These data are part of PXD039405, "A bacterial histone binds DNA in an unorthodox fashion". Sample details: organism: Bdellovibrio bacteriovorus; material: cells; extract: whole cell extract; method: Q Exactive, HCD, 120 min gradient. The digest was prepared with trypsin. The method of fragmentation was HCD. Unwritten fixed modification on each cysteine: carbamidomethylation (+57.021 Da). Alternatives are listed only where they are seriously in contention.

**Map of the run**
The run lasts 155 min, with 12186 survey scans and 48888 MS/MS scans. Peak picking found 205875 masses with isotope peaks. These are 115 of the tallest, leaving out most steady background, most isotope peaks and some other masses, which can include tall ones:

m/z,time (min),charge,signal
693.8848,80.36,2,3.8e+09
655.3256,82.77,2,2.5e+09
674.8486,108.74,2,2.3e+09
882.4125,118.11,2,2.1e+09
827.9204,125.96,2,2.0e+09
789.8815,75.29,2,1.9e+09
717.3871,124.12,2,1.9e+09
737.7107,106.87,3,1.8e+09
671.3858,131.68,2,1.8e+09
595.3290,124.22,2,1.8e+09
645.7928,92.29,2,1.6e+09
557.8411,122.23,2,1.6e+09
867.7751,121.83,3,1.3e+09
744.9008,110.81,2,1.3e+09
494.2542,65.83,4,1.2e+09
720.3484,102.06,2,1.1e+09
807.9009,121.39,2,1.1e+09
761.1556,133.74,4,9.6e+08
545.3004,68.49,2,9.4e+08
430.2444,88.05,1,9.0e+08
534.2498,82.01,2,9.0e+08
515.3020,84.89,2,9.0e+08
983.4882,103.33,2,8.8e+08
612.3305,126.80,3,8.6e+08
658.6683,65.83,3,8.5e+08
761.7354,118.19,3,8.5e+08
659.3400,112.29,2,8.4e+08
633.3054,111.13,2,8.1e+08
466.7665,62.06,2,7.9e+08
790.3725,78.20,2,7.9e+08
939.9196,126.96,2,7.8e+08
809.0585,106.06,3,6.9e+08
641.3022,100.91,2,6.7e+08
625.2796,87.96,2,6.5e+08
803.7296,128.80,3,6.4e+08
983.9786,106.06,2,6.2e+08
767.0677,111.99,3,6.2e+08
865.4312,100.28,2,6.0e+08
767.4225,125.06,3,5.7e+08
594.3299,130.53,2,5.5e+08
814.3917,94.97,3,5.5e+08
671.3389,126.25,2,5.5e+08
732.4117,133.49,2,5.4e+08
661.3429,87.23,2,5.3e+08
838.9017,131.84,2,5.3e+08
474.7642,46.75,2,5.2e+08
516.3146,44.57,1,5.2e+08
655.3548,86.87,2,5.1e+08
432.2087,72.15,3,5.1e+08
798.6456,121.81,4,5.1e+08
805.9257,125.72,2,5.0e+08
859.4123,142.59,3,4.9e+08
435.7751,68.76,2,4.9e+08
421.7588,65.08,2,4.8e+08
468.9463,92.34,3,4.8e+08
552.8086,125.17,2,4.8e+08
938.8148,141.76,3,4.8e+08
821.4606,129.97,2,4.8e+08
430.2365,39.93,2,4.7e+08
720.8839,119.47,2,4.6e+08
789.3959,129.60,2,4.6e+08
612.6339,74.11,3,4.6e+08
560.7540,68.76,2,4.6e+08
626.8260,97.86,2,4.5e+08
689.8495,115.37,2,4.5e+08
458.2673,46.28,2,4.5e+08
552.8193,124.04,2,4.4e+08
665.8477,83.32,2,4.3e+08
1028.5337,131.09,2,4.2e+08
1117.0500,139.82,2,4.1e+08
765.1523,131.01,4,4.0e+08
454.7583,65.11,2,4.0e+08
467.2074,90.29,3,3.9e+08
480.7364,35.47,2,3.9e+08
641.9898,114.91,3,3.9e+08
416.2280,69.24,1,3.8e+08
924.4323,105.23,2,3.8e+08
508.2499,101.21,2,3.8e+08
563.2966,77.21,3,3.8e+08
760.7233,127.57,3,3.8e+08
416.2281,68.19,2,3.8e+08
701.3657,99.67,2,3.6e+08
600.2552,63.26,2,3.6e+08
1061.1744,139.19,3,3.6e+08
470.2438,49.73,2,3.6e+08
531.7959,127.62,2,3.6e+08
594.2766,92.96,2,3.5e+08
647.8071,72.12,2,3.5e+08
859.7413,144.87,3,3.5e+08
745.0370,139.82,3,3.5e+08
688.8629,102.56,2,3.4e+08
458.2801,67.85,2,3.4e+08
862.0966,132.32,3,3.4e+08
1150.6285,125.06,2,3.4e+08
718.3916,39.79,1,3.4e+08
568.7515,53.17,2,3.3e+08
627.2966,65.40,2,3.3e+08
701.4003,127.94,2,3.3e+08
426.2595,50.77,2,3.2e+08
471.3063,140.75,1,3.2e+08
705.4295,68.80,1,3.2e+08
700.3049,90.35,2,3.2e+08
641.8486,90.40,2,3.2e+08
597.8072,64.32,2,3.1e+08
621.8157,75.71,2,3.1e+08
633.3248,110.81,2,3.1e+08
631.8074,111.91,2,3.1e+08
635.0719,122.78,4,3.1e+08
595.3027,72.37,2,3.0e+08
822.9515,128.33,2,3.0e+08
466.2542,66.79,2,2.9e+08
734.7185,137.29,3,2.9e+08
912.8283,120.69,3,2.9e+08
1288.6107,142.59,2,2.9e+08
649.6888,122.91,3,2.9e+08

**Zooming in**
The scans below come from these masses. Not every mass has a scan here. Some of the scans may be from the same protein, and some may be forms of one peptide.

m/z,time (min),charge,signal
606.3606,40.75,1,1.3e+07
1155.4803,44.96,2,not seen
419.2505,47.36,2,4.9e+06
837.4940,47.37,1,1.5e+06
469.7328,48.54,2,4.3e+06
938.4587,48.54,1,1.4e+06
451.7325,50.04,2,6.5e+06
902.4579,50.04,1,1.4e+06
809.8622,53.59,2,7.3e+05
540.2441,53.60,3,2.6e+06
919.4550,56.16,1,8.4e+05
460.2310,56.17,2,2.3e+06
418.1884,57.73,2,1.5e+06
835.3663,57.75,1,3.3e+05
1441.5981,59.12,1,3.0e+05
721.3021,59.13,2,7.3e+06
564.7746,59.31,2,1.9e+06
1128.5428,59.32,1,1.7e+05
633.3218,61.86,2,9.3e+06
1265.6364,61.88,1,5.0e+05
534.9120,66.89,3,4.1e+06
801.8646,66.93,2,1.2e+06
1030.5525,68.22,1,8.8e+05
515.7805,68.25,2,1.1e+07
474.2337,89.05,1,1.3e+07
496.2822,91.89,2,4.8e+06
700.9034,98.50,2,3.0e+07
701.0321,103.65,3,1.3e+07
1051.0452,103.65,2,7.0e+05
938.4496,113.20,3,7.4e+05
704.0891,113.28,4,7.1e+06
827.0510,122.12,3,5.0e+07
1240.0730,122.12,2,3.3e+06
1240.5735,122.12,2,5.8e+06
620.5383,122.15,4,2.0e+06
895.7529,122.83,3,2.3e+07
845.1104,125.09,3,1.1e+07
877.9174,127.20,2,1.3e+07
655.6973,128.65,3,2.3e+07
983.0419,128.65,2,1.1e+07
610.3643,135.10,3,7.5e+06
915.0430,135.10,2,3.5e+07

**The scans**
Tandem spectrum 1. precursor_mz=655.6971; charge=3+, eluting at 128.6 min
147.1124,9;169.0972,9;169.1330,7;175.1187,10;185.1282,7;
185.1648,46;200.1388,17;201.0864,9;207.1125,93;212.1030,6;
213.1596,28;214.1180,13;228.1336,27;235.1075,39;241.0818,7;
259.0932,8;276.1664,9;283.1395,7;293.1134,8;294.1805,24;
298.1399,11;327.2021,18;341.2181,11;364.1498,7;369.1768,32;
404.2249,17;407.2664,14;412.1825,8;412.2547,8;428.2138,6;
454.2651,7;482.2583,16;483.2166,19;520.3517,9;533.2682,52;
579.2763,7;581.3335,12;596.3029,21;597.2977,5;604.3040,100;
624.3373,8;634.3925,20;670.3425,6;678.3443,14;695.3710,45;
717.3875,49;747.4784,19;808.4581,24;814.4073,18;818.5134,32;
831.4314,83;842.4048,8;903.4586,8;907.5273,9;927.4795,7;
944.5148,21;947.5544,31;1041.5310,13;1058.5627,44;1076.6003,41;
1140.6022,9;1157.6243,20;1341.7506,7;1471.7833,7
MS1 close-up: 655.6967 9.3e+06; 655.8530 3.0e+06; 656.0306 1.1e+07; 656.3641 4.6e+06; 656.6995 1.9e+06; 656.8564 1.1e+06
Leading candidate: VINPAEAIVNLNLAEQTR
P(correct): 0.99
Other candidates: nothing close
Ion assignments: 175.1187 is y_1 +R | 276.1664 is y_2 +T | 404.2249 is y_3 +Q | 533.2682 is y_4 +E | 604.3040 is y_5 +A | 717.3875 is y_6 +L | 831.4314 is y_7 +N | 944.5148 is y_8 +L | 1058.5627 is y_9 +N | 1157.6243 is y_10 +V | 1341.7506 is y_12 +AI | 213.1596 is b_2 +VI | 327.2021 is b_3 +N | 624.3373 is b_6 +PAE | 695.3710 is b_7 +A | 808.4581 is b_8 +I | 907.5273 is b_9 +V | 814.4073 is y_7-NH3 | 1041.5310 is y_9-NH3 | 1140.6022 is y_10-NH3 | 678.3443 is b_7-NH3 | 185.1648 is a_2 | 169.0972 is internal-PA | 185.1282 is internal-AI | 200.1388 is internal-IN-CO | 201.0864 is internal-AE | 212.1030 is internal-NP | 214.1180 is internal-VN | 228.1336 is internal-IN | 283.1395 is internal-NPA | 298.1399 is internal-PAE | 341.2181 is internal-LNL | 369.1768 is internal-PAEA | 412.1825 is internal-NPAE | 412.2547 is internal-LNLA | 428.2138 is internal-NLAE | 482.2583 is internal-PAEAI

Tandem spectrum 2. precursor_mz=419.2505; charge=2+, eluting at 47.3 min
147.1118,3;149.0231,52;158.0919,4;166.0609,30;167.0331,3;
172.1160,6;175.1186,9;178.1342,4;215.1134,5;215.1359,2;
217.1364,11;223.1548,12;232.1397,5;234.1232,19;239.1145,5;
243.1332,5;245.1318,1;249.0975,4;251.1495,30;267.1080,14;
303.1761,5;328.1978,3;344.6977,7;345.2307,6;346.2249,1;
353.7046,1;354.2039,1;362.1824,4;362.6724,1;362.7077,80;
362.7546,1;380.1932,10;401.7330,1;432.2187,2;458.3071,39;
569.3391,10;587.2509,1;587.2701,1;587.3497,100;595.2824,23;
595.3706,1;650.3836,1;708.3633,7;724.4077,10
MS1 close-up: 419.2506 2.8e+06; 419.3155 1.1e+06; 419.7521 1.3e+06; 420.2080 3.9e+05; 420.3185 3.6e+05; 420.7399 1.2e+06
Leading candidate: IHELIGR
P(correct): 0.99
Other candidates: nothing close
Ion assignments: 175.1186 is y_1 +R | 232.1397 is y_2 +G | 458.3071 is y_4 +LI | 587.3497 is y_5 +E | 724.4077 is y_6 +H | 362.7077 is y_6++ | 251.1495 is b_2 +IH | 380.1932 is b_3 +E | 158.0919 is y_1-NH3 | 215.1134 is y_2-NH3 | 328.1978 is y_3-NH3 | 569.3391 is y_5-H2O | 353.7046 is y_6-H2O++ | 362.1824 is b_3-H2O | 223.1548 is a_2 | 239.1145 is internal-HE-CO | 243.1332 is internal-EL | 249.0975 is internal-HE-H2O | 267.1080 is internal-HE

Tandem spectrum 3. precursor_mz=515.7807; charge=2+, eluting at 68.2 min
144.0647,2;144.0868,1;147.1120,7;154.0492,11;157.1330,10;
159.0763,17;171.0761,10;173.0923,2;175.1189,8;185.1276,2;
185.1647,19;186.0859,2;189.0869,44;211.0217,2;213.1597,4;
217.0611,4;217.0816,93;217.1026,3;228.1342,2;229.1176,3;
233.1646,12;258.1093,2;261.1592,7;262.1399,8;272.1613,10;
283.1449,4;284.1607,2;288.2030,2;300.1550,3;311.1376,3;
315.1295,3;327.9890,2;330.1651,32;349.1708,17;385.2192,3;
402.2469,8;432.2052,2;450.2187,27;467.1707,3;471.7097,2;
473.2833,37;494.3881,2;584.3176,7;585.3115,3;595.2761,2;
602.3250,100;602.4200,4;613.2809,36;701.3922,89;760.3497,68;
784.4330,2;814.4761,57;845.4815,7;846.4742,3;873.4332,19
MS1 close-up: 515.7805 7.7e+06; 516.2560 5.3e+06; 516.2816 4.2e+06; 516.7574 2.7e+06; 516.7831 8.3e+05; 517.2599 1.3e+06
Leading candidate: SELVEANLR
P(correct): 0.99
Other candidates: nothing close
Ion assignments: 175.1189 is y_1 +R | 288.2030 is y_2 +L | 402.2469 is y_3 +N | 473.2833 is y_4 +A | 602.3250 is y_5 +E | 701.3922 is y_6 +V | 814.4761 is y_7 +L | 217.0816 is b_2 +SE | 330.1651 is b_3 +L | 385.2192 is y_3-NH3 | 584.3176 is y_5-H2O | 189.0869 is a_2 | 185.1647 is internal-LV-CO | 186.0859 is internal-AN | 213.1597 is internal-LV | 228.1342 is internal-NL | 229.1176 is internal-VE | 300.1550 is internal-VEA | 315.1295 is internal-EAN
Probable co-eluting peptide: SAIFYTSDK, 2+, precursor 516.25. Ions: 147.1120 is y_1 | 159.0763 is b_2 | 262.1399 is y_2 | 272.1613 is b_3 | 349.1708 is y_3 | 450.2187 is y_4 | 613.2809 is y_5 | 760.3497 is y_6 | 873.4332 is y_7

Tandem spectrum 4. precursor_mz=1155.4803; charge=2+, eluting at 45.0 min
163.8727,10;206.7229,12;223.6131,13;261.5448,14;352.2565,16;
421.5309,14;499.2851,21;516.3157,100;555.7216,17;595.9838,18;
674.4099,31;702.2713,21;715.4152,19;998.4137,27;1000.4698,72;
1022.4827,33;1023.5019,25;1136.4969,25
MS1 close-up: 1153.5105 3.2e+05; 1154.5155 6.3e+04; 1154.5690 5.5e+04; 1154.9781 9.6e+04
Leading candidate: unassigned

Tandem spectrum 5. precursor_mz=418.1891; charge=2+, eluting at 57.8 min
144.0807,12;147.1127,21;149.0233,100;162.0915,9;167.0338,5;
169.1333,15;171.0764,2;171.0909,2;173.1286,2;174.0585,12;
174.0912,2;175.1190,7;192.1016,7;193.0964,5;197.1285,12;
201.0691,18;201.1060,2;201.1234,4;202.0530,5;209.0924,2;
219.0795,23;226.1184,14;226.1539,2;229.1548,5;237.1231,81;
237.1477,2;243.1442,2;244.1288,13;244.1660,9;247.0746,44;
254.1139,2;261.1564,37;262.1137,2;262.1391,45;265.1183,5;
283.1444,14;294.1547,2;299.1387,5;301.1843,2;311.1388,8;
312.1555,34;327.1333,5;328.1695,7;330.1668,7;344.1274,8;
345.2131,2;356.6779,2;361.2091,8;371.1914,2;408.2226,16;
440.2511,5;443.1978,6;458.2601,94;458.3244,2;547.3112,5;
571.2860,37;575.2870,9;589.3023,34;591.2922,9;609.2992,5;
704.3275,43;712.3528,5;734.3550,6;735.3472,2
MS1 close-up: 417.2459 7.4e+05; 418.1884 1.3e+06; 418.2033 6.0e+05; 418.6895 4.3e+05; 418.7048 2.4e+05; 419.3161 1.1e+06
Leading candidate: MDMPVDK
P(correct): 0.99
Other candidates: nothing close
Ion assignments: 147.1127 is y_1 +K | 262.1391 is y_2 +D | 361.2091 is y_3 +V | 458.2601 is y_4 +P | 589.3023 is y_5 +M | 704.3275 is y_6 +D | 247.0746 is b_2 +MD | 244.1288 is y_2-H2O | 440.2511 is y_4-H2O | 571.2860 is y_5-H2O | 219.0795 is a_2 | 169.1333 is internal-PV-CO | 197.1285 is internal-PV | 312.1555 is internal-PVD | 328.1695 is internal-MPV | 344.1274 is internal-DMP | 443.1978 is internal-DMPV

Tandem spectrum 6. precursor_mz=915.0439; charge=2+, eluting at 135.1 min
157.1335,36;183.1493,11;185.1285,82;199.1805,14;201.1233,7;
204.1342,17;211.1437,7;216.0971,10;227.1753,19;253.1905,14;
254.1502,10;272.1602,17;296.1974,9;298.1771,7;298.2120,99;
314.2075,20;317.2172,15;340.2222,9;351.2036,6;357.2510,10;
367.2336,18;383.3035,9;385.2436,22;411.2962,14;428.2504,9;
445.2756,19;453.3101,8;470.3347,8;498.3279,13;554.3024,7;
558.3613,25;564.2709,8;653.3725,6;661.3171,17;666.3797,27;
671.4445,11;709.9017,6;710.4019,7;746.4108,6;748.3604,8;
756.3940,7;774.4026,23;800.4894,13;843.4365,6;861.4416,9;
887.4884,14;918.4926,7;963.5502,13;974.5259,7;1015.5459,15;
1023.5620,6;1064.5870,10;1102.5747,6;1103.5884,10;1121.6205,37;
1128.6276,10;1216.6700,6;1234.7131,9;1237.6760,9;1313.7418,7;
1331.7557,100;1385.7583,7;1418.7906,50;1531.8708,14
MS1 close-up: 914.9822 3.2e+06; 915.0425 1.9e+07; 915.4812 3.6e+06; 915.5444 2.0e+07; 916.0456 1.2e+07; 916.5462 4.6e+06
Leading candidate: AILLSPLGTYEIIQLGK
P(correct): 0.99
Other candidates: nothing close
Ion assignments: 204.1342 is y_2 +GK | 317.2172 is y_3 +L | 445.2756 is y_4 +Q | 558.3613 is y_5 +I | 671.4445 is y_6 +I | 800.4894 is y_7 +E | 963.5502 is y_8 +Y | 1121.6205 is y_10 +GT | 1234.7131 is y_11 +L | 1331.7557 is y_12 +P | 666.3797 is y_12++ | 1418.7906 is y_13 +S | 709.9017 is y_13++ | 1531.8708 is y_14 +L | 185.1285 is b_2 +AI | 298.2120 is b_3 +L | 411.2962 is b_4 +L | 498.3279 is b_5 +S | 428.2504 is y_4-NH3 | 1313.7418 is y_12-H2O | 157.1335 is a_2 | 383.3035 is a_4 | 470.3347 is a_5 | 183.1493 is internal-PL-CO | 199.1805 is internal-IL-CO | 201.1233 is internal-LS | 211.1437 is internal-PL | 227.1753 is internal-IL | 254.1502 is internal-LGT-H2O | 272.1602 is internal-LGT | 296.1974 is internal-LLS-H2O | 298.1771 is internal-LSP | 314.2075 is internal-LLS | 661.3171 is internal-PLGTYE | 710.4019 is y_13++ iso1

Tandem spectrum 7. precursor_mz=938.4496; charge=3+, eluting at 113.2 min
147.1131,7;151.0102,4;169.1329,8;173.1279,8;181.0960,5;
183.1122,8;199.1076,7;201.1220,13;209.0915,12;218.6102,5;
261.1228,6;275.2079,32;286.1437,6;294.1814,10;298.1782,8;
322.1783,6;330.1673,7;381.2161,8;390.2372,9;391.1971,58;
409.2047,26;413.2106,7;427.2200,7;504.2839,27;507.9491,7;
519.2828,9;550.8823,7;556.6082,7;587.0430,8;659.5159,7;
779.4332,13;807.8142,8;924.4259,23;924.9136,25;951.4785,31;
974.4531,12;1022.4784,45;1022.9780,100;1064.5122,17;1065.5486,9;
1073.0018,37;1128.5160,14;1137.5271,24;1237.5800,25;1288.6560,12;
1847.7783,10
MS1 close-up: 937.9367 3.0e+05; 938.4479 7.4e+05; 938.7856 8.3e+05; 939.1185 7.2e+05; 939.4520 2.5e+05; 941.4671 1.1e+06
Leading candidate: EPISLETPVGEEEDSHLGDFIEDKK
P(correct): 0.99
Other candidates: nothing close
Ion assignments: 147.1131 is y_1 +K | 275.2079 is y_2 +K | 390.2372 is y_3 +D | 519.2828 is y_4 +E | 779.4332 is y_6 +FI | 951.4785 is y_8 +GD | 1288.6560 is y_11 +SHL | 924.4259 is y_16++ | 1022.4784 is y_18++ +PV | 1073.0018 is y_19++ +T | 1137.5271 is y_20++ +E | 1237.5800 is y_22++ +SL | 427.2200 is b_4 | 381.2161 is y_6-H2O++ | 1128.5160 is y_20-H2O++ | 209.0915 is b_2-H2O | 322.1783 is b_3-H2O | 409.2047 is b_4-H2O | 199.1076 is a_2 | 173.1279 is internal-IS-CO | 183.1122 is internal-IS-H2O | 201.1220 is internal-IS | 298.1782 is internal-PIS | 330.1673 is internal-SLE | 1022.9780 is y_18++ iso1

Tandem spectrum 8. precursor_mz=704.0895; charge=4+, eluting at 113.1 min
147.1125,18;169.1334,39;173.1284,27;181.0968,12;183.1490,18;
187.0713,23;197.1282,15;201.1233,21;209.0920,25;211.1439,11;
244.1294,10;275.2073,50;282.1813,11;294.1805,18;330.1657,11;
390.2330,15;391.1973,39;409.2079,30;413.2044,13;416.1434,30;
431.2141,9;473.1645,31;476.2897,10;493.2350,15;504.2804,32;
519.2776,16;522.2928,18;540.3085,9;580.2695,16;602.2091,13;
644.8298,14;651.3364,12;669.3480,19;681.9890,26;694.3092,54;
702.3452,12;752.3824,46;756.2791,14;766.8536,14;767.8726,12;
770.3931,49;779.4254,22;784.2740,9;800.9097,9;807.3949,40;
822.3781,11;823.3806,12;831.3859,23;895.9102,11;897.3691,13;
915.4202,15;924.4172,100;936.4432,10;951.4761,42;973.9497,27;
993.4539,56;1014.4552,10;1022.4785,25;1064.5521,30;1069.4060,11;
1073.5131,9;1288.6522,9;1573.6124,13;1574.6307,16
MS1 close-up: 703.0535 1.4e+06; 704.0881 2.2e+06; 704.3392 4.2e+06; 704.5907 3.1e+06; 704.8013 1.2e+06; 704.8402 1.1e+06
Same neutral mass as scan 7, in a different charge state and at about the same time. Recurring here: that scan's y_2, y_3, y_4, y_6, y_8, y_11, y_16++ and y_18++.
Leading candidate: EPISLETPVGEEEDSHLGDFIEDKK
P(correct): 0.99
Other candidates: nothing close
Ion assignments: 147.1125 is y_1 +K | 275.2073 is y_2 +K | 390.2330 is y_3 +D | 519.2776 is y_4 +E | 779.4254 is y_6 +FI | 951.4761 is y_8 +GD | 1064.5521 is y_9 +L | 1288.6522 is y_11 +SH | 644.8298 is y_11++ | 702.3452 is y_12++ +D | 831.3859 is y_14++ +EE | 895.9102 is y_15++ +E | 924.4172 is y_16++ +G | 973.9497 is y_17++ +V | 1022.4785 is y_18++ +P | 681.9890 is y_18+++ | 540.3085 is b_5 | 669.3480 is b_6 +E | 770.3931 is b_7 +T | 822.3781 is y_14-H2O++ | 915.4202 is y_16-H2O++ | 209.0920 is b_2-H2O | 409.2079 is b_4-H2O | 522.2928 is b_5-H2O | 651.3364 is b_6-H2O | 752.3824 is b_7-H2O | 169.1334 is internal-PV-CO | 173.1284 is internal-IS-CO | 183.1490 is internal-PI-CO | 187.0713 is internal-GE | 197.1282 is internal-PV | 201.1233 is internal-IS | 211.1439 is internal-PI | 244.1294 is internal-DK | 330.1657 is internal-SLE | 431.2141 is internal-SLET

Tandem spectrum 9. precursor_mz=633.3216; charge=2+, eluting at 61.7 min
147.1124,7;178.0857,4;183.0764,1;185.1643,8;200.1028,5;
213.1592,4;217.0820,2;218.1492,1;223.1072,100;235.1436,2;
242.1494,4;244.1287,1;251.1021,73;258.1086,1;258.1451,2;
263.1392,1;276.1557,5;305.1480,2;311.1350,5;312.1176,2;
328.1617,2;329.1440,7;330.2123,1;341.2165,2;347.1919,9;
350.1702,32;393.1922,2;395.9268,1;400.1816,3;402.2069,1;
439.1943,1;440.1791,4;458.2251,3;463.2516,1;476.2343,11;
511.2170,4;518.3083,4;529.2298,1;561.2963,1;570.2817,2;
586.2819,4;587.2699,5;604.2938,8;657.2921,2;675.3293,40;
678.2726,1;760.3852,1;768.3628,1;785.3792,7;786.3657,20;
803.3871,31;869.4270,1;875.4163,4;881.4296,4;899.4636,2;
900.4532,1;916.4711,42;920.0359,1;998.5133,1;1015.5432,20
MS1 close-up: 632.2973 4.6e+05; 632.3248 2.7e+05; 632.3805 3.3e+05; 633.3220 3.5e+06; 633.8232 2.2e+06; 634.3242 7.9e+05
Leading candidate: SYVLQAQEAEK
P(correct): 0.99
Other candidates: nothing close
Ion assignments: 147.1124 is y_1 +K | 276.1557 is y_2 +E | 347.1919 is y_3 +A | 476.2343 is y_4 +E | 604.2938 is y_5 +Q | 675.3293 is y_6 +A | 803.3871 is y_7 +Q | 916.4711 is y_8 +L | 1015.5432 is y_9 +V | 251.1021 is b_2 +SY | 350.1702 is b_3 +V | 463.2516 is b_4 +L | 258.1451 is y_2-H2O | 458.2251 is y_4-H2O | 586.2819 is y_5-H2O | 587.2699 is y_5-NH3 | 785.3792 is y_7-H2O | 786.3657 is y_7-NH3 | 393.1922 is y_7-H2O++ | 998.5133 is y_9-NH3 | 223.1072 is a_2 | 185.1643 is internal-VL-CO | 200.1028 is internal-QA | 213.1592 is internal-VL | 235.1436 is internal-YV-CO | 242.1494 is internal-LQ | 258.1086 is internal-QE | 263.1392 is internal-YV | 311.1350 is internal-AQE-H2O | 328.1617 is internal-QAQ | 329.1440 is internal-AQE | 341.2165 is internal-VLQ | 400.1816 is internal-AQEA

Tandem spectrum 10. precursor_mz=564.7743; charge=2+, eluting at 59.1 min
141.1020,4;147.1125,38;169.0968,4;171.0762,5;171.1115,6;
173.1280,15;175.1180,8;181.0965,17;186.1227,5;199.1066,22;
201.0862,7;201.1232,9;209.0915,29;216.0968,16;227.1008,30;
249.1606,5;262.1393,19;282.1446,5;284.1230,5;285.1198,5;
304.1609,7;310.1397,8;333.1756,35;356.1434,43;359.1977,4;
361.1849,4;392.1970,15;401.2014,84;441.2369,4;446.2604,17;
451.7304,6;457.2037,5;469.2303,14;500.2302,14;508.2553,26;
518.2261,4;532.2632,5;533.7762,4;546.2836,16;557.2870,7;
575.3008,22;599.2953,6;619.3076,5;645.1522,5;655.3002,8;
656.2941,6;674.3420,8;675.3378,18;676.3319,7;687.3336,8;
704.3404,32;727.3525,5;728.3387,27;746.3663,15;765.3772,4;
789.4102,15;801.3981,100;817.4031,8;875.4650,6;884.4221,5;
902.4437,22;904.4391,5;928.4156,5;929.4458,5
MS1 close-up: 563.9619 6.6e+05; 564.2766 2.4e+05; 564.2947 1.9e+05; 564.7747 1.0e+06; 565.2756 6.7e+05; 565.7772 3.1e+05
Leading candidate: EPTPEEIADK
P(correct): 0.99
Other candidates: nothing close
Ion assignments: 147.1125 is y_1 +K | 262.1393 is y_2 +D | 333.1756 is y_3 +A | 446.2604 is y_4 +I | 575.3008 is y_5 +E | 704.3404 is y_6 +E | 801.3981 is y_7 +P | 401.2014 is y_7++ | 902.4437 is y_8 +T | 451.7304 is y_8++ | 227.1008 is b_2 +EP | 557.2870 is y_5-H2O | 392.1970 is y_7-H2O++ | 209.0915 is b_2-H2O | 310.1397 is b_3-H2O | 199.1066 is a_2 | 356.1434 is internal-PEE | 469.2303 is internal-PEEI

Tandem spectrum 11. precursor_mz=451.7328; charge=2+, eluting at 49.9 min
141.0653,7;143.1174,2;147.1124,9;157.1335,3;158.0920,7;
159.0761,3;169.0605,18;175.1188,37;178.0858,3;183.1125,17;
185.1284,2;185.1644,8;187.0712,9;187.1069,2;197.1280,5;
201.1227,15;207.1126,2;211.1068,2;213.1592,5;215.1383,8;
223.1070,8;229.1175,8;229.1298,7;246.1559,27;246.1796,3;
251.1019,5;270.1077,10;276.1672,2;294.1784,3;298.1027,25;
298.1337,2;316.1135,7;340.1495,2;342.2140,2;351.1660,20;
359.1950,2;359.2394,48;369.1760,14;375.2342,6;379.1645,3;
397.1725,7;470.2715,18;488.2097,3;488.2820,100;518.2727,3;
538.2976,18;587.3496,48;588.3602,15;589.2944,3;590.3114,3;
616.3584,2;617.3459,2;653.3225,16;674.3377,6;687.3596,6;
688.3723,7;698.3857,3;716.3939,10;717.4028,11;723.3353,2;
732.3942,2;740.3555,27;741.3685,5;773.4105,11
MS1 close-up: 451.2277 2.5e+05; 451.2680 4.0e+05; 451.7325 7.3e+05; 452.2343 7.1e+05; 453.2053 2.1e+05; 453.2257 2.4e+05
Leading candidate: EGEVEIAR
P(correct): 0.99
Other candidates: nothing close
Ion assignments: 175.1188 is y_1 +R | 246.1559 is y_2 +A | 359.2394 is y_3 +I | 488.2820 is y_4 +E | 587.3496 is y_5 +V | 294.1784 is y_5++ | 716.3939 is y_6 +E | 773.4105 is y_7 +G | 187.0712 is b_2 +EG | 316.1135 is b_3 +E | 158.0920 is y_1-NH3 | 229.1298 is y_2-NH3 | 342.2140 is y_3-NH3 | 470.2715 is y_4-H2O | 698.3857 is y_6-H2O | 169.0605 is b_2-H2O | 298.1027 is b_3-H2O | 397.1725 is b_4-H2O | 159.0761 is a_2 | 157.1335 is internal-IA-CO | 185.1284 is internal-IA | 201.1227 is internal-EV-CO | 211.1068 is internal-EV-H2O | 229.1175 is internal-EV

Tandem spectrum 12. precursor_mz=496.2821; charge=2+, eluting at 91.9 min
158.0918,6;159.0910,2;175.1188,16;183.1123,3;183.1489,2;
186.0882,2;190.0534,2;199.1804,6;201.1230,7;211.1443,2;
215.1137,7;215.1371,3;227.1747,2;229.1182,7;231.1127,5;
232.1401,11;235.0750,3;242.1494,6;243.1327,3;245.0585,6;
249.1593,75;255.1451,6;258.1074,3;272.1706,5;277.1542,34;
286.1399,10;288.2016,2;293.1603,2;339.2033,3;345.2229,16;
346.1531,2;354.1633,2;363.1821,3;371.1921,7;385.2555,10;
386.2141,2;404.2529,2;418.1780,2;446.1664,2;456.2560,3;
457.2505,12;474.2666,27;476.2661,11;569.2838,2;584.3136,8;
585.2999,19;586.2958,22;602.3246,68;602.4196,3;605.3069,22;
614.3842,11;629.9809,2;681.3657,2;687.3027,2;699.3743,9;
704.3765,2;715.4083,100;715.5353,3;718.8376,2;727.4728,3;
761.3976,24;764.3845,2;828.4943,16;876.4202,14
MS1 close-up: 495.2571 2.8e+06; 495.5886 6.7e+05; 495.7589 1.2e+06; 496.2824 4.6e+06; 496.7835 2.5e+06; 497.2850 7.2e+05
Leading candidate: YLIQELGR
P(correct): 0.99
Other candidates: nothing close
Ion assignments: 175.1188 is y_1 +R | 232.1401 is y_2 +G | 345.2229 is y_3 +L | 474.2666 is y_4 +E | 602.3246 is y_5 +Q | 715.4083 is y_6 +I | 828.4943 is y_7 +L | 277.1542 is b_2 +YL | 158.0918 is y_1-NH3 | 215.1137 is y_2-NH3 | 456.2560 is y_4-H2O | 584.3136 is y_5-H2O | 585.2999 is y_5-NH3 | 249.1593 is a_2 | 199.1804 is internal-LI-CO | 215.1371 is internal-EL-CO | 227.1747 is internal-LI | 242.1494 is internal-IQ | 243.1327 is internal-EL | 258.1074 is internal-QE | 371.1921 is internal-IQE

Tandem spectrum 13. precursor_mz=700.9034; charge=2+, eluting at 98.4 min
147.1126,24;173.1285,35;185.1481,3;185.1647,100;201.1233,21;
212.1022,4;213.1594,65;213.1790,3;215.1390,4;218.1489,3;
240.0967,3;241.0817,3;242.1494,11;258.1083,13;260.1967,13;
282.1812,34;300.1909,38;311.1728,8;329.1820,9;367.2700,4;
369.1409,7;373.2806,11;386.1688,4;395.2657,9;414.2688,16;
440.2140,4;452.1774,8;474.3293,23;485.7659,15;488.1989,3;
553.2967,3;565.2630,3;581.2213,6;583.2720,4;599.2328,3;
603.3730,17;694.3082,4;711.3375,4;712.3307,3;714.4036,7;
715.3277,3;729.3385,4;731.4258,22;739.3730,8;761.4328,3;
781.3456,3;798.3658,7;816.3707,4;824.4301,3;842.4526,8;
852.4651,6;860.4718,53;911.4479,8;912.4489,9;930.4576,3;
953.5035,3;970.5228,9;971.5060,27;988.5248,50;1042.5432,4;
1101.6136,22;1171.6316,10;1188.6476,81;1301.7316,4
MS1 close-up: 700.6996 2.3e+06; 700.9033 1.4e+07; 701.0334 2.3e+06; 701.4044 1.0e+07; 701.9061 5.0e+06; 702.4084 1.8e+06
Leading candidate: VLSLQEQETLIK
P(correct): 0.99
Other candidates: nothing close
Ion assignments: 147.1126 is y_1 +K | 260.1967 is y_2 +I | 373.2806 is y_3 +L | 474.3293 is y_4 +T | 603.3730 is y_5 +E | 731.4258 is y_6 +Q | 860.4718 is y_7 +E | 988.5248 is y_8 +Q | 1101.6136 is y_9 +L | 1188.6476 is y_10 +S | 1301.7316 is y_11 +L | 213.1594 is b_2 +VL | 300.1909 is b_3 +S | 714.4036 is y_6-NH3 | 970.5228 is y_8-H2O | 971.5060 is y_8-NH3 | 485.7659 is y_8-H2O++ | 282.1812 is b_3-H2O | 395.2657 is b_4-H2O | 185.1647 is a_2 | 173.1285 is internal-LS-CO | 201.1233 is internal-LS | 215.1390 is internal-TL | 240.0967 is internal-QE-H2O | 242.1494 is internal-LQ | 258.1083 is internal-QE | 311.1728 is internal-SLQ-H2O | 329.1820 is internal-SLQ | 386.1688 is internal-QEQ | 488.1989 is internal-EQET

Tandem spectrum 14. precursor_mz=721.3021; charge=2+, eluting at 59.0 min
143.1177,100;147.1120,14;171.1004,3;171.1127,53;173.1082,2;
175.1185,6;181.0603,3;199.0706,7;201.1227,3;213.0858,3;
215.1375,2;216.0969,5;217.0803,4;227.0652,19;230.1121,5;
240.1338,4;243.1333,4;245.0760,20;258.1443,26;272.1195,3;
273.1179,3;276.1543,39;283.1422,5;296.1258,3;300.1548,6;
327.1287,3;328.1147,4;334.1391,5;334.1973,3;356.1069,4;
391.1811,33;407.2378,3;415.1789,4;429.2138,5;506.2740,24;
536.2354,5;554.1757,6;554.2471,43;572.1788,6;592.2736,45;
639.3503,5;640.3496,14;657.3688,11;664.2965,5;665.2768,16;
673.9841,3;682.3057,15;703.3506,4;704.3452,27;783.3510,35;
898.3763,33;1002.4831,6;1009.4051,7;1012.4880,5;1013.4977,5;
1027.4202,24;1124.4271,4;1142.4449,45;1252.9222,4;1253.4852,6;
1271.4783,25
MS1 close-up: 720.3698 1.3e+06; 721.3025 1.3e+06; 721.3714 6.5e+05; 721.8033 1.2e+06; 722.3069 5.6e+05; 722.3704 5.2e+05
Leading candidate: GLEDEDTQYDEK
P(correct): 0.99
Other candidates: nothing close
Ion assignments: 147.1120 is y_1 +K | 276.1543 is y_2 +E | 391.1811 is y_3 +D | 554.2471 is y_4 +Y | 682.3057 is y_5 +Q | 783.3510 is y_6 +T | 898.3763 is y_7 +D | 1027.4202 is y_8 +E | 1142.4449 is y_9 +D | 1271.4783 is y_10 +E | 171.1127 is b_2 +GL | 300.1548 is b_3 +E | 415.1789 is b_4 +D | 258.1443 is y_2-H2O | 536.2354 is y_4-H2O | 664.2965 is y_5-H2O | 665.2768 is y_5-NH3 | 1009.4051 is y_8-H2O | 1124.4271 is y_9-H2O | 1253.4852 is y_10-H2O | 143.1177 is a_2 | 199.0706 is internal-DT-H2O | 215.1375 is internal-LE-CO | 217.0803 is internal-DT | 227.0652 is internal-ED-H2O | 230.1121 is internal-TQ | 243.1333 is internal-LE | 245.0760 is internal-ED

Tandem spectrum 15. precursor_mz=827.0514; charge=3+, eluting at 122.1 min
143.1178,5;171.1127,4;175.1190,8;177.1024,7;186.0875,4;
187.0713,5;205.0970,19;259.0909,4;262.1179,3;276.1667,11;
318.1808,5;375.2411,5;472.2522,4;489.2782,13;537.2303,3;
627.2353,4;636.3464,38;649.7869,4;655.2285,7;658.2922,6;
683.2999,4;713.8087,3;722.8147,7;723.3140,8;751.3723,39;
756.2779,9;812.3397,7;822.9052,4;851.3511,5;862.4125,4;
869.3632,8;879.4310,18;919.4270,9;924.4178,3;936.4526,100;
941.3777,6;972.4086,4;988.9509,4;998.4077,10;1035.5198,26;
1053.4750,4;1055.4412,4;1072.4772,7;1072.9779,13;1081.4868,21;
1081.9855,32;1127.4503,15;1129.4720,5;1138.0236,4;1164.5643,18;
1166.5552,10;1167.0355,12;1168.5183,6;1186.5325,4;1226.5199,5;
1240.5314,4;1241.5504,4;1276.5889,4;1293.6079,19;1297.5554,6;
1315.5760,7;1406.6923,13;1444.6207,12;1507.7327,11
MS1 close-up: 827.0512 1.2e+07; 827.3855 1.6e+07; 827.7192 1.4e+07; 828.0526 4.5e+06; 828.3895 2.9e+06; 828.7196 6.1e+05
Leading candidate: FGIGEESDHTLEEVGQDFNVTR
P(correct): 0.99
Other candidates: nothing close
Ion assignments: 175.1190 is y_1 +R | 276.1667 is y_2 +T | 489.2782 is y_4 +NV | 636.3464 is y_5 +F | 751.3723 is y_6 +D | 879.4310 is y_7 +Q | 936.4526 is y_8 +G | 1035.5198 is y_9 +V | 1164.5643 is y_10 +E | 1293.6079 is y_11 +E | 1406.6923 is y_12 +L | 1507.7327 is y_13 +T | 822.9052 is y_14++ +H | 1081.4868 is y_19++ | 1138.0236 is y_20++ +I | 205.0970 is b_2 +FG | 318.1808 is b_3 +I | 972.4086 is b_9 | 537.2303 is b_10++ +T | 1186.5325 is b_11 +L | 1315.5760 is b_12 +E | 658.2922 is b_12++ | 1444.6207 is b_13 +E | 722.8147 is b_13++ | 472.2522 is y_4-NH3 | 862.4125 is y_7-NH3 | 919.4270 is y_8-NH3 | 1276.5889 is y_11-NH3 | 1072.4772 is y_19-H2O++ | 1072.9779 is y_19-NH3++ | 1055.4412 is b_10-H2O | 1168.5183 is b_11-H2O | 713.8087 is b_13-H2O++ | 177.1024 is a_2 | 143.1178 is internal-GI-CO | 171.1127 is internal-GI | 186.0875 is internal-GQ | 187.0713 is internal-GE | 259.0909 is internal-EE | 262.1179 is internal-FN | 723.3140 is b_13++ iso1 | 1081.9855 is y_19++ iso1

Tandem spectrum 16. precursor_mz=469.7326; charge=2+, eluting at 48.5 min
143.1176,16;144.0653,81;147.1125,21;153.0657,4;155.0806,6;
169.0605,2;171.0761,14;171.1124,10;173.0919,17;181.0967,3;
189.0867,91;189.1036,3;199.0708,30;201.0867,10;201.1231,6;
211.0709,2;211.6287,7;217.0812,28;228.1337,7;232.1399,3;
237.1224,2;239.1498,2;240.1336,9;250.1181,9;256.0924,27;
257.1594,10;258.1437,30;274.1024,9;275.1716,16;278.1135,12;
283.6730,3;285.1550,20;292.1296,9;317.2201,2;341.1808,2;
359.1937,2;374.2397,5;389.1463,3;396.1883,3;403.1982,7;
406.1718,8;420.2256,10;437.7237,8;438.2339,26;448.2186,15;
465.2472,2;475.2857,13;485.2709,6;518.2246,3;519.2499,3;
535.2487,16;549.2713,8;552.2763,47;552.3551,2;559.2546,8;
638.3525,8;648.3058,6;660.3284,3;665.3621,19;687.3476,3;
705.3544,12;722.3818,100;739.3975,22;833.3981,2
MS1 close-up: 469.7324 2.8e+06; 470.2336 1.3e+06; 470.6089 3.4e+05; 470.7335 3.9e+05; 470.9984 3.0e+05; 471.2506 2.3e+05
Leading candidate: DTGLNYQK
P(correct): 0.99
Other candidates: nothing close
Ion assignments: 147.1125 is y_1 +K | 275.1716 is y_2 +Q | 438.2339 is y_3 +Y | 552.2763 is y_4 +N | 665.3621 is y_5 +L | 722.3818 is y_6 +G | 217.0812 is b_2 +DT | 274.1024 is b_3 +G | 257.1594 is y_2-H2O | 258.1437 is y_2-NH3 | 420.2256 is y_3-H2O | 535.2487 is y_4-NH3 | 705.3544 is y_6-NH3 | 199.0708 is b_2-H2O | 256.0924 is b_3-H2O | 189.0867 is a_2 | 143.1176 is internal-GL-CO | 171.1124 is internal-GL | 228.1337 is internal-LN | 250.1181 is internal-NY-CO | 278.1135 is internal-NY | 285.1550 is internal-GLN | 292.1296 is internal-YQ | 406.1718 is internal-NYQ | 448.2186 is internal-GLNY

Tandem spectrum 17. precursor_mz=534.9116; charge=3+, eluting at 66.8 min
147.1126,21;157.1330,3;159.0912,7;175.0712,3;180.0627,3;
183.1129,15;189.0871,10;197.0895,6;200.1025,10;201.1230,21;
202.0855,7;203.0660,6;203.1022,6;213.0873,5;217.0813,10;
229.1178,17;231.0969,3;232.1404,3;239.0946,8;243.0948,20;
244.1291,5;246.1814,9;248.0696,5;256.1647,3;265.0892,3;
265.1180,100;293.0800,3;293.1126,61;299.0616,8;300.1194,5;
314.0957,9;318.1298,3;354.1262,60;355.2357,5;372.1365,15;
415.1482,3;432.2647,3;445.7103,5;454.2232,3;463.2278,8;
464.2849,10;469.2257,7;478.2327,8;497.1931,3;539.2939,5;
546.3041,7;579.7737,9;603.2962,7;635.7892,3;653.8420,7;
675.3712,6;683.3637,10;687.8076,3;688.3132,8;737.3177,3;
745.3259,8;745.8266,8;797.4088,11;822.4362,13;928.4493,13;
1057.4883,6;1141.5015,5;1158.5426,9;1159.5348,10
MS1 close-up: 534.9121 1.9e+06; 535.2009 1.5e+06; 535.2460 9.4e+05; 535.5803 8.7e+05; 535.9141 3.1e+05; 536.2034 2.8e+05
Leading candidate: LDSETEMNHNWVK
P(correct): 0.99
Other candidates: nothing close
Ion assignments: 147.1126 is y_1 +K | 246.1814 is y_2 +V | 432.2647 is y_3 +W | 546.3041 is y_4 +N | 683.3637 is y_5 +H | 797.4088 is y_6 +N | 928.4493 is y_7 +M | 1057.4883 is y_8 +E | 1158.5426 is y_9 +T | 579.7737 is y_9++ | 687.8076 is y_11++ +SE | 745.3259 is y_12++ +D | 229.1178 is b_2 +LD | 1141.5015 is y_9-NH3 | 635.7892 is y_10-NH3++ | 201.1230 is a_2 | 300.1194 is internal-SET-H2O | 318.1298 is internal-SET | 497.1931 is internal-MNHN | 159.0912 is immonium W | 745.8266 is y_12++ iso1

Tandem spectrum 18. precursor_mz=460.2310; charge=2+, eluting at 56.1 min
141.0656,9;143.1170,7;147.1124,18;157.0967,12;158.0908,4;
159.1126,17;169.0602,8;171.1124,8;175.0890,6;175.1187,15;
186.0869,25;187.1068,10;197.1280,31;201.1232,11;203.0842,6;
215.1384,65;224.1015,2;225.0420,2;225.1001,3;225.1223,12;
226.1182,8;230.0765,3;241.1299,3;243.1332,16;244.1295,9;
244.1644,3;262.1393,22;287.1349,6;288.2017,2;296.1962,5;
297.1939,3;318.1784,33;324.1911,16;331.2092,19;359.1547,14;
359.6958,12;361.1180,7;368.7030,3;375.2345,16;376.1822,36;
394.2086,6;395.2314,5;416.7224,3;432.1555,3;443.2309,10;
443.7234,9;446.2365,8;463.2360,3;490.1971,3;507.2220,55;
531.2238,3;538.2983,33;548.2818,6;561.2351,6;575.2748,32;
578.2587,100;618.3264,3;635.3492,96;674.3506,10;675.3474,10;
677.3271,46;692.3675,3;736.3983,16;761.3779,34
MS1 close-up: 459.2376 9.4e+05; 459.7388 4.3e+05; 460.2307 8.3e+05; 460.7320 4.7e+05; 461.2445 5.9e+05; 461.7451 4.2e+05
Leading candidate: ELVAMNDK
P(correct): 0.99
Other candidates: nothing close
Ion assignments: 147.1124 is y_1 +K | 262.1393 is y_2 +D | 376.1822 is y_3 +N | 507.2220 is y_4 +M | 578.2587 is y_5 +A | 677.3271 is y_6 +V | 243.1332 is b_2 +EL | 244.1295 is y_2-H2O | 359.1547 is y_3-NH3 | 490.1971 is y_4-NH3 | 561.2351 is y_5-NH3 | 225.1223 is b_2-H2O | 324.1911 is b_3-H2O | 395.2314 is b_4-H2O | 215.1384 is a_2 | 143.1170 is internal-VA-CO | 171.1124 is internal-VA | 175.0890 is internal-AM-CO | 203.0842 is internal-AM | 230.0765 is internal-ND | 361.1180 is internal-MND | 432.1555 is internal-AMND
Probable co-eluting peptide: GVSVEDVGR, 2+, precursor 459.24. Ions: 157.0967 is b_2 | 175.1187 is y_1 | 331.2092 is y_3 | 446.2365 is y_4 | 575.2748 is y_5 | 761.3779 is y_7

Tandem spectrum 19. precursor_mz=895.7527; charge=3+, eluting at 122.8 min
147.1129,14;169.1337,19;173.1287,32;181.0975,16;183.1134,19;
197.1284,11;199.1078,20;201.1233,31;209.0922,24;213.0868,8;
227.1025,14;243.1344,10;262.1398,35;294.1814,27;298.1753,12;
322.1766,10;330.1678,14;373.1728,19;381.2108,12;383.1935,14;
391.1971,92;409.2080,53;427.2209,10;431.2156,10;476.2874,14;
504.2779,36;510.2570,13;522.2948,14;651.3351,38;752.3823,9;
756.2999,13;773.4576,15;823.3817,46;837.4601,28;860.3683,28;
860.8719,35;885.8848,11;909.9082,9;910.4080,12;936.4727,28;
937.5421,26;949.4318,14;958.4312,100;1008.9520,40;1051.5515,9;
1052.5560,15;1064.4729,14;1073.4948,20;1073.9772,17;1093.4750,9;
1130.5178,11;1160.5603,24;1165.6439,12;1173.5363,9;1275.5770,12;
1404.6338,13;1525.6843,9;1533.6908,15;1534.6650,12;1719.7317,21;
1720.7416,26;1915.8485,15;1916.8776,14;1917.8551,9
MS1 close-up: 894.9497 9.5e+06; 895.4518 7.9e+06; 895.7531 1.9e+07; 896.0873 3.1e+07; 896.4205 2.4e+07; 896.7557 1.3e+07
Compared with scan 7, this peptide measures about 128.09 Da lighter. Shared peaks include that scan's b_4 and y_1. Moved by the same mass, divided by the ion's charge: that scan's y_3 to 262.1398 (y_2 here), y_6 to 651.3351 (y_5 here), y_8 to 823.3817 (y_7 here), y_11 to 1160.5603 (y_10 here), y_16++ to 860.3683 (y_15++ here).
Leading candidate: EPISLETPVGEEEDSHLGDFIEDK
P(correct): 0.99
Other candidates: nothing close
Ion assignments: 147.1129 is y_1 +K | 262.1398 is y_2 +D | 651.3351 is y_5 +FIE | 823.3817 is y_7 +GD | 936.4727 is y_8 +L | 1160.5603 is y_10 +SH | 1275.5770 is y_11 +D | 1404.6338 is y_12 +E | 1533.6908 is y_13 +E | 1719.7317 is y_15 +GE | 860.3683 is y_15++ | 909.9082 is y_16++ +V | 1915.8485 is y_17 +P | 958.4312 is y_17++ | 1008.9520 is y_18++ +T | 1073.4948 is y_19++ +E | 1173.5363 is y_21++ +SL | 227.1025 is b_2 +EP | 427.2209 is b_4 +IS | 1525.6843 is b_14 | 373.1728 is y_3-H2O | 949.4318 is y_17-H2O++ | 1064.4729 is y_19-H2O++ | 209.0922 is b_2-H2O | 322.1766 is b_3-H2O | 409.2080 is b_4-H2O | 522.2948 is b_5-H2O | 752.3823 is b_7-H2O | 199.1078 is a_2 | 169.1337 is internal-PV-CO | 173.1287 is internal-IS-CO | 183.1134 is internal-IS-H2O | 197.1284 is internal-PV | 201.1233 is internal-IS | 243.1344 is internal-LE | 298.1753 is internal-PIS | 330.1678 is internal-SLE | 383.1935 is internal-PVGE | 431.2156 is internal-SLET | 860.8719 is y_15++ iso1 | 910.4080 is y_16++ iso1 | 1720.7416 is y_15 iso1

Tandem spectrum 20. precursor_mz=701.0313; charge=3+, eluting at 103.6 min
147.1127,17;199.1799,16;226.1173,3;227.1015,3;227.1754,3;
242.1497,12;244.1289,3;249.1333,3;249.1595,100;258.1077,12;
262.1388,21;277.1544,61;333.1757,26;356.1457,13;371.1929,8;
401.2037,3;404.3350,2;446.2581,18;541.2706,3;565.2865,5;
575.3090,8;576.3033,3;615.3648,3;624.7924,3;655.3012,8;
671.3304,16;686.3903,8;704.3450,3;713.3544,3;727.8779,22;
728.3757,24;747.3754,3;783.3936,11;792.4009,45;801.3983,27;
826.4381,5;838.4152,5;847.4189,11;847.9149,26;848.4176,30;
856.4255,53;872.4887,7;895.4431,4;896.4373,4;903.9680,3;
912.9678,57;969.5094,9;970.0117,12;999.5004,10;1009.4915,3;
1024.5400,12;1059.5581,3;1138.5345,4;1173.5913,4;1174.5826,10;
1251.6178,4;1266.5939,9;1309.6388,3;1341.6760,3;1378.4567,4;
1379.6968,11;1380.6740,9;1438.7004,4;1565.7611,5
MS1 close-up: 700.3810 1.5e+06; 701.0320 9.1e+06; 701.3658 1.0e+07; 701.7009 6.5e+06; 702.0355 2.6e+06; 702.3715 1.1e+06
Against scan 10, this peptide measures about 972.54 Da heavier. Shared peaks include that scan's y_1, y_2, y_3, y_4, y_5, y_6, y_7 and y_7++.
Leading candidate: YLIQELGREPTPEEIADK
P(correct): 0.99
Other candidates: nothing close
Ion assignments: 147.1127 is y_1 +K | 262.1388 is y_2 +D | 333.1757 is y_3 +A | 446.2581 is y_4 +I | 575.3090 is y_5 +E | 704.3450 is y_6 +E | 801.3983 is y_7 +P | 401.2037 is y_7++ | 999.5004 is y_9 +PT | 1341.6760 is y_12 +GRE | 671.3304 is y_12++ | 727.8779 is y_13++ +L | 792.4009 is y_14++ +E | 856.4255 is y_15++ +Q | 912.9678 is y_16++ +I | 969.5094 is y_17++ +L | 277.1544 is b_2 +YL | 244.1289 is y_2-H2O | 783.3936 is y_7-H2O | 1565.7611 is y_14-H2O | 847.4189 is y_15-H2O++ | 847.9149 is y_15-NH3++ | 903.9680 is y_16-H2O++ | 249.1595 is a_2 | 199.1799 is internal-LI-CO | 227.1015 is internal-EP | 227.1754 is internal-LI | 242.1497 is internal-IQ | 258.1077 is internal-QE | 356.1457 is internal-PEE | 371.1929 is internal-IQE | 728.3757 is y_13++ iso1 | 848.4176 is y_15-NH3++ iso1 | 970.0117 is y_17++ iso1

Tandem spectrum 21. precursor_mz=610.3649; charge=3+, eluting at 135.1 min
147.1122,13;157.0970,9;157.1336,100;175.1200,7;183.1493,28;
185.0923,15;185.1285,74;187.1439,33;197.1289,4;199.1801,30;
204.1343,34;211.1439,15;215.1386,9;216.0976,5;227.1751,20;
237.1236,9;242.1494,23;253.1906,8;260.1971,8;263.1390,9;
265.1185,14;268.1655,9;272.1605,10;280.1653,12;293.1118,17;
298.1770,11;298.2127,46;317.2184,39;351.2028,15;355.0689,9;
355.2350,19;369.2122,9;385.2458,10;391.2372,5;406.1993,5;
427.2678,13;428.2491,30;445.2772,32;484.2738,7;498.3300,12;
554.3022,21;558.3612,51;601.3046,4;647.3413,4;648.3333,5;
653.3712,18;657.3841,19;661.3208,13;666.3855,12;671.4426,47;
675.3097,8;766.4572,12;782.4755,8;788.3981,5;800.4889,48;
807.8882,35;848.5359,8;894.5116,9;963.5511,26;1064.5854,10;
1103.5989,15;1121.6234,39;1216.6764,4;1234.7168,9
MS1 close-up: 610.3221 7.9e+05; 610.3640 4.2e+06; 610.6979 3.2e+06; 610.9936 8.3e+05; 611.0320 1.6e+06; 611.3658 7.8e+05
The same neutral mass as scan 6, at another charge and at about the same time. Recurring here: that scan's y_3, y_4, y_5, y_6, y_7, y_8, y_10 and y_12++.
Leading candidate: AILLSPLGTYEIIQLGK
P(correct): 0.99
Other candidates: nothing close
Ion assignments: 147.1122 is y_1 +K | 204.1343 is y_2 +G | 317.2184 is y_3 +L | 445.2772 is y_4 +Q | 558.3612 is y_5 +I | 671.4426 is y_6 +I | 800.4889 is y_7 +E | 963.5511 is y_8 +Y | 1121.6234 is y_10 +GT | 666.3855 is y_12++ +PL | 185.1285 is b_2 +AI | 298.2127 is b_3 +L | 498.3300 is b_5 +LS | 427.2678 is y_4-H2O | 428.2491 is y_4-NH3 | 782.4755 is y_7-H2O | 157.1336 is a_2 | 157.0970 is internal-SP-CO | 183.1493 is internal-PL-CO | 185.0923 is internal-SP | 199.1801 is internal-IL-CO | 211.1439 is internal-PL | 227.1751 is internal-IL | 237.1236 is internal-TY-CO | 242.1494 is internal-IQ | 265.1185 is internal-TY | 268.1655 is internal-PLG | 272.1605 is internal-LGT | 280.1653 is internal-LSP-H2O | 293.1118 is internal-YE | 298.1770 is internal-LSP | 355.2350 is internal-IIQ | 369.2122 is internal-PLGT | 406.1993 is internal-YEI | 484.2738 is internal-EIIQ | 661.3208 is internal-PLGTYE

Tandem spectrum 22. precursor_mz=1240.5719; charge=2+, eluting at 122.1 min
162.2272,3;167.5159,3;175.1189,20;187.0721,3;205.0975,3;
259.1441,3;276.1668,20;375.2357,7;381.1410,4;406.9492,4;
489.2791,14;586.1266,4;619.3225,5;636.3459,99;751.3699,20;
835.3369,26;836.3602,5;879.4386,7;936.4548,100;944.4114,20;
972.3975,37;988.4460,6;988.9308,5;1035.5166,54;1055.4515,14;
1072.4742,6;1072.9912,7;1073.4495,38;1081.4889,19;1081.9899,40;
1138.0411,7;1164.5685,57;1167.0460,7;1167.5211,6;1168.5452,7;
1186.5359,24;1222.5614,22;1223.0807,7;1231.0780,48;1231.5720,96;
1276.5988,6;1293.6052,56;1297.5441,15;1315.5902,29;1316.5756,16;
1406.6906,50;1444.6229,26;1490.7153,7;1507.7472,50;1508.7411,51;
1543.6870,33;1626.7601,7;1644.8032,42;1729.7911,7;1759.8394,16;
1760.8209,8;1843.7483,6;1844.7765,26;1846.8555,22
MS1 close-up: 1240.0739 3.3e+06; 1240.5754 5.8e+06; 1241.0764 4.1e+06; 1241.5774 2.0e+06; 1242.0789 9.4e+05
Leading candidate: FGIGEESDHTLEEVGQDFNVTR selected as M+1
P(correct): 0.99
Other candidates: nothing close
Ion assignments: 175.1189 is y_1 +R | 276.1668 is y_2 +T | 375.2357 is y_3 +V | 489.2791 is y_4 +N | 636.3459 is y_5 +F | 751.3699 is y_6 +D | 879.4386 is y_7 +Q | 936.4548 is y_8 +G | 1035.5166 is y_9 +V | 1164.5685 is y_10 +E | 1293.6052 is y_11 +E | 1406.6906 is y_12 +L | 1507.7472 is y_13 +T | 1644.8032 is y_14 +H | 1759.8394 is y_15 +D | 1846.8555 is y_16 +S | 988.4460 is y_17++ +E | 1081.4889 is y_19++ +GE | 1138.0411 is y_20++ +I | 205.0975 is b_2 +FG | 835.3369 is b_8 | 972.3975 is b_9 +H | 1073.4495 is b_10 +T | 1186.5359 is b_11 +L | 1315.5902 is b_12 +E | 1444.6229 is b_13 +E | 1543.6870 is b_14 +V | 259.1441 is y_2-NH3 | 619.3225 is y_5-NH3 | 1276.5988 is y_11-NH3 | 1490.7153 is y_13-NH3 | 1626.7601 is y_14-H2O | 1072.4742 is y_19-H2O++ | 1072.9912 is y_19-NH3++ | 1055.4515 is b_10-H2O | 1168.5452 is b_11-H2O | 1297.5441 is b_12-H2O | 944.4114 is a_9 | 1231.0780 is p-H2O++ | 1231.5720 is p-NH3++ | 187.0721 is internal-GE | 1081.9899 is y_19++ iso1 | 1508.7411 is y_13 iso1

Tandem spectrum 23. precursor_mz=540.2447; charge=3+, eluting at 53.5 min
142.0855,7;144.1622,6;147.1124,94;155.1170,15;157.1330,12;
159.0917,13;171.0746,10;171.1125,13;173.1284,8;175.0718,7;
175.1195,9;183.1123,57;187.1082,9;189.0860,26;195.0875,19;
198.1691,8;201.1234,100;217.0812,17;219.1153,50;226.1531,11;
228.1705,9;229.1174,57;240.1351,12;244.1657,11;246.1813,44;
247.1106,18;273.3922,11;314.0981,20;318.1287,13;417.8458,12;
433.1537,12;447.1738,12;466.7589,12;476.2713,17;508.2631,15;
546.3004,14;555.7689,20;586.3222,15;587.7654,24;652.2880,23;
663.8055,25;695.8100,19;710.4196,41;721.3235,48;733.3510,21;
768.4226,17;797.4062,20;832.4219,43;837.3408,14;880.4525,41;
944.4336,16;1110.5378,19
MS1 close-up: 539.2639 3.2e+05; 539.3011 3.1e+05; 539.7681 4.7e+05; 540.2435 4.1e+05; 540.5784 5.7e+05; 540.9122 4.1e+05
Relative to scan 17, this peptide measures about 16.00 Da heavier. Recurring here: scan 17's b_2, y_1, y_2, y_4 and y_6. Shifted by that mass, divided by the ion's charge: that scan's y_7 to 944.4336, y_9++ to 587.7654, y_11++ to 695.8100.
Leading candidate: LDSETEM[+15.9949]NHNWVK
P(correct): 0.99
Other candidates: nothing close
Ion assignments: 147.1124 is y_1 +K | 246.1813 is y_2 +V | 546.3004 is y_4 +NW | 797.4062 is y_6 +NH | 944.4336 is y_7 +M[+15.9949] | 587.7654 is y_9++ +TE | 652.2880 is y_10++ +E | 695.8100 is y_11++ +S | 229.1174 is b_2 +LD | 228.1705 is y_2-H2O | 555.7689 is y_9-CH4SO++ | 663.8055 is y_11-CH4SO++ | 201.1234 is a_2 | 318.1287 is internal-SET | 433.1537 is internal-DSET | 447.1738 is internal-SETE | 159.0917 is immonium W

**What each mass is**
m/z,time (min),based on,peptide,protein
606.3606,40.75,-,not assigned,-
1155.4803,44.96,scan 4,not assigned,-
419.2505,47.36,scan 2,IHELIGR,rpoD
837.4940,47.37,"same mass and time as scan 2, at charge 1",IHELIGR,rpoD
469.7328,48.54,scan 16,DTGLNYQK,rpoD
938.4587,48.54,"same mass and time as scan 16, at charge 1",DTGLNYQK,rpoD
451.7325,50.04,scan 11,EGEVEIAR,rpoD
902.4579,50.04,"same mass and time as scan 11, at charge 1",EGEVEIAR,rpoD
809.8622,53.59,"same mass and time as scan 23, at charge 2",LDSETEM[+15.9949]NHNWVK,rpoD
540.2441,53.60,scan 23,LDSETEM[+15.9949]NHNWVK,rpoD
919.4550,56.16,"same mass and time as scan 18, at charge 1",ELVAMNDK,rpoD
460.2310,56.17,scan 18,ELVAMNDK,rpoD
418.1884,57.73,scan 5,MDMPVDK,rpoD
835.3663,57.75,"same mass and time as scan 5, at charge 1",MDMPVDK,rpoD
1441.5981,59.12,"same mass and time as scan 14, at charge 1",GLEDEDTQYDEK,rpoD
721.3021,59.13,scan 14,GLEDEDTQYDEK,rpoD
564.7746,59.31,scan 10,EPTPEEIADK,rpoD
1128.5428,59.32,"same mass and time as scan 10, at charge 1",EPTPEEIADK,rpoD
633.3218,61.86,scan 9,SYVLQAQEAEK,rpoD
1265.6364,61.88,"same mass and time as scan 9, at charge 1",SYVLQAQEAEK,rpoD
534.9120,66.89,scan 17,LDSETEMNHNWVK,rpoD
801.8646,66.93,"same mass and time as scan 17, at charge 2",LDSETEMNHNWVK,rpoD
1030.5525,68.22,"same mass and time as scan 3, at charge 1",SELVEANLR,rpoD
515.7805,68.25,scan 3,SELVEANLR,rpoD
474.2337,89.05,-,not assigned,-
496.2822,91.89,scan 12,YLIQELGR,rpoD
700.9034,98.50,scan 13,VLSLQEQETLIK,rpoD
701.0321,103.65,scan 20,YLIQELGREPTPEEIADK,rpoD
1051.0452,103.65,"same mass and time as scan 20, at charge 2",YLIQELGREPTPEEIADK,rpoD
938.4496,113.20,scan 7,EPISLETPVGEEEDSHLGDFIEDKK,rpoD
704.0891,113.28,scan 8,EPISLETPVGEEEDSHLGDFIEDKK,rpoD
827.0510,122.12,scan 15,FGIGEESDHTLEEVGQDFNVTR,rpoD
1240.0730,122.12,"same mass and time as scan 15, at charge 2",FGIGEESDHTLEEVGQDFNVTR,rpoD
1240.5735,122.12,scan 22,FGIGEESDHTLEEVGQDFNVTR selected as M+1,rpoD
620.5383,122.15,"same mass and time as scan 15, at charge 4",FGIGEESDHTLEEVGQDFNVTR,rpoD
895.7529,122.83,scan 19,EPISLETPVGEEEDSHLGDFIEDK,rpoD
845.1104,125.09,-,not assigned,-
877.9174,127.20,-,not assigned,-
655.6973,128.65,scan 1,VINPAEAIVNLNLAEQTR,rpoD
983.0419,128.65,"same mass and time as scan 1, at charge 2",VINPAEAIVNLNLAEQTR,rpoD
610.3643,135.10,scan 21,AILLSPLGTYEIIQLGK,rpoD
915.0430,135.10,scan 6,AILLSPLGTYEIIQLGK,rpoD

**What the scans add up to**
- Scans 1, 2, 3, 5, 6, 7, 8, 9, 10, 11, 12, 13, 14, 15, 16, 17, 18, 19, 20, 21, 22 and 23: 18 peptides of RNA polymerase sigma factor SigA (rpoD, Q6MR57). These scans cover residues 16-27, 136-143, 155-171, 186-197, 203-209, 240-247, 318-325, 328-338, 343-355, 373-381, 465-489, 499-541 and 559-580 of its 609 residues.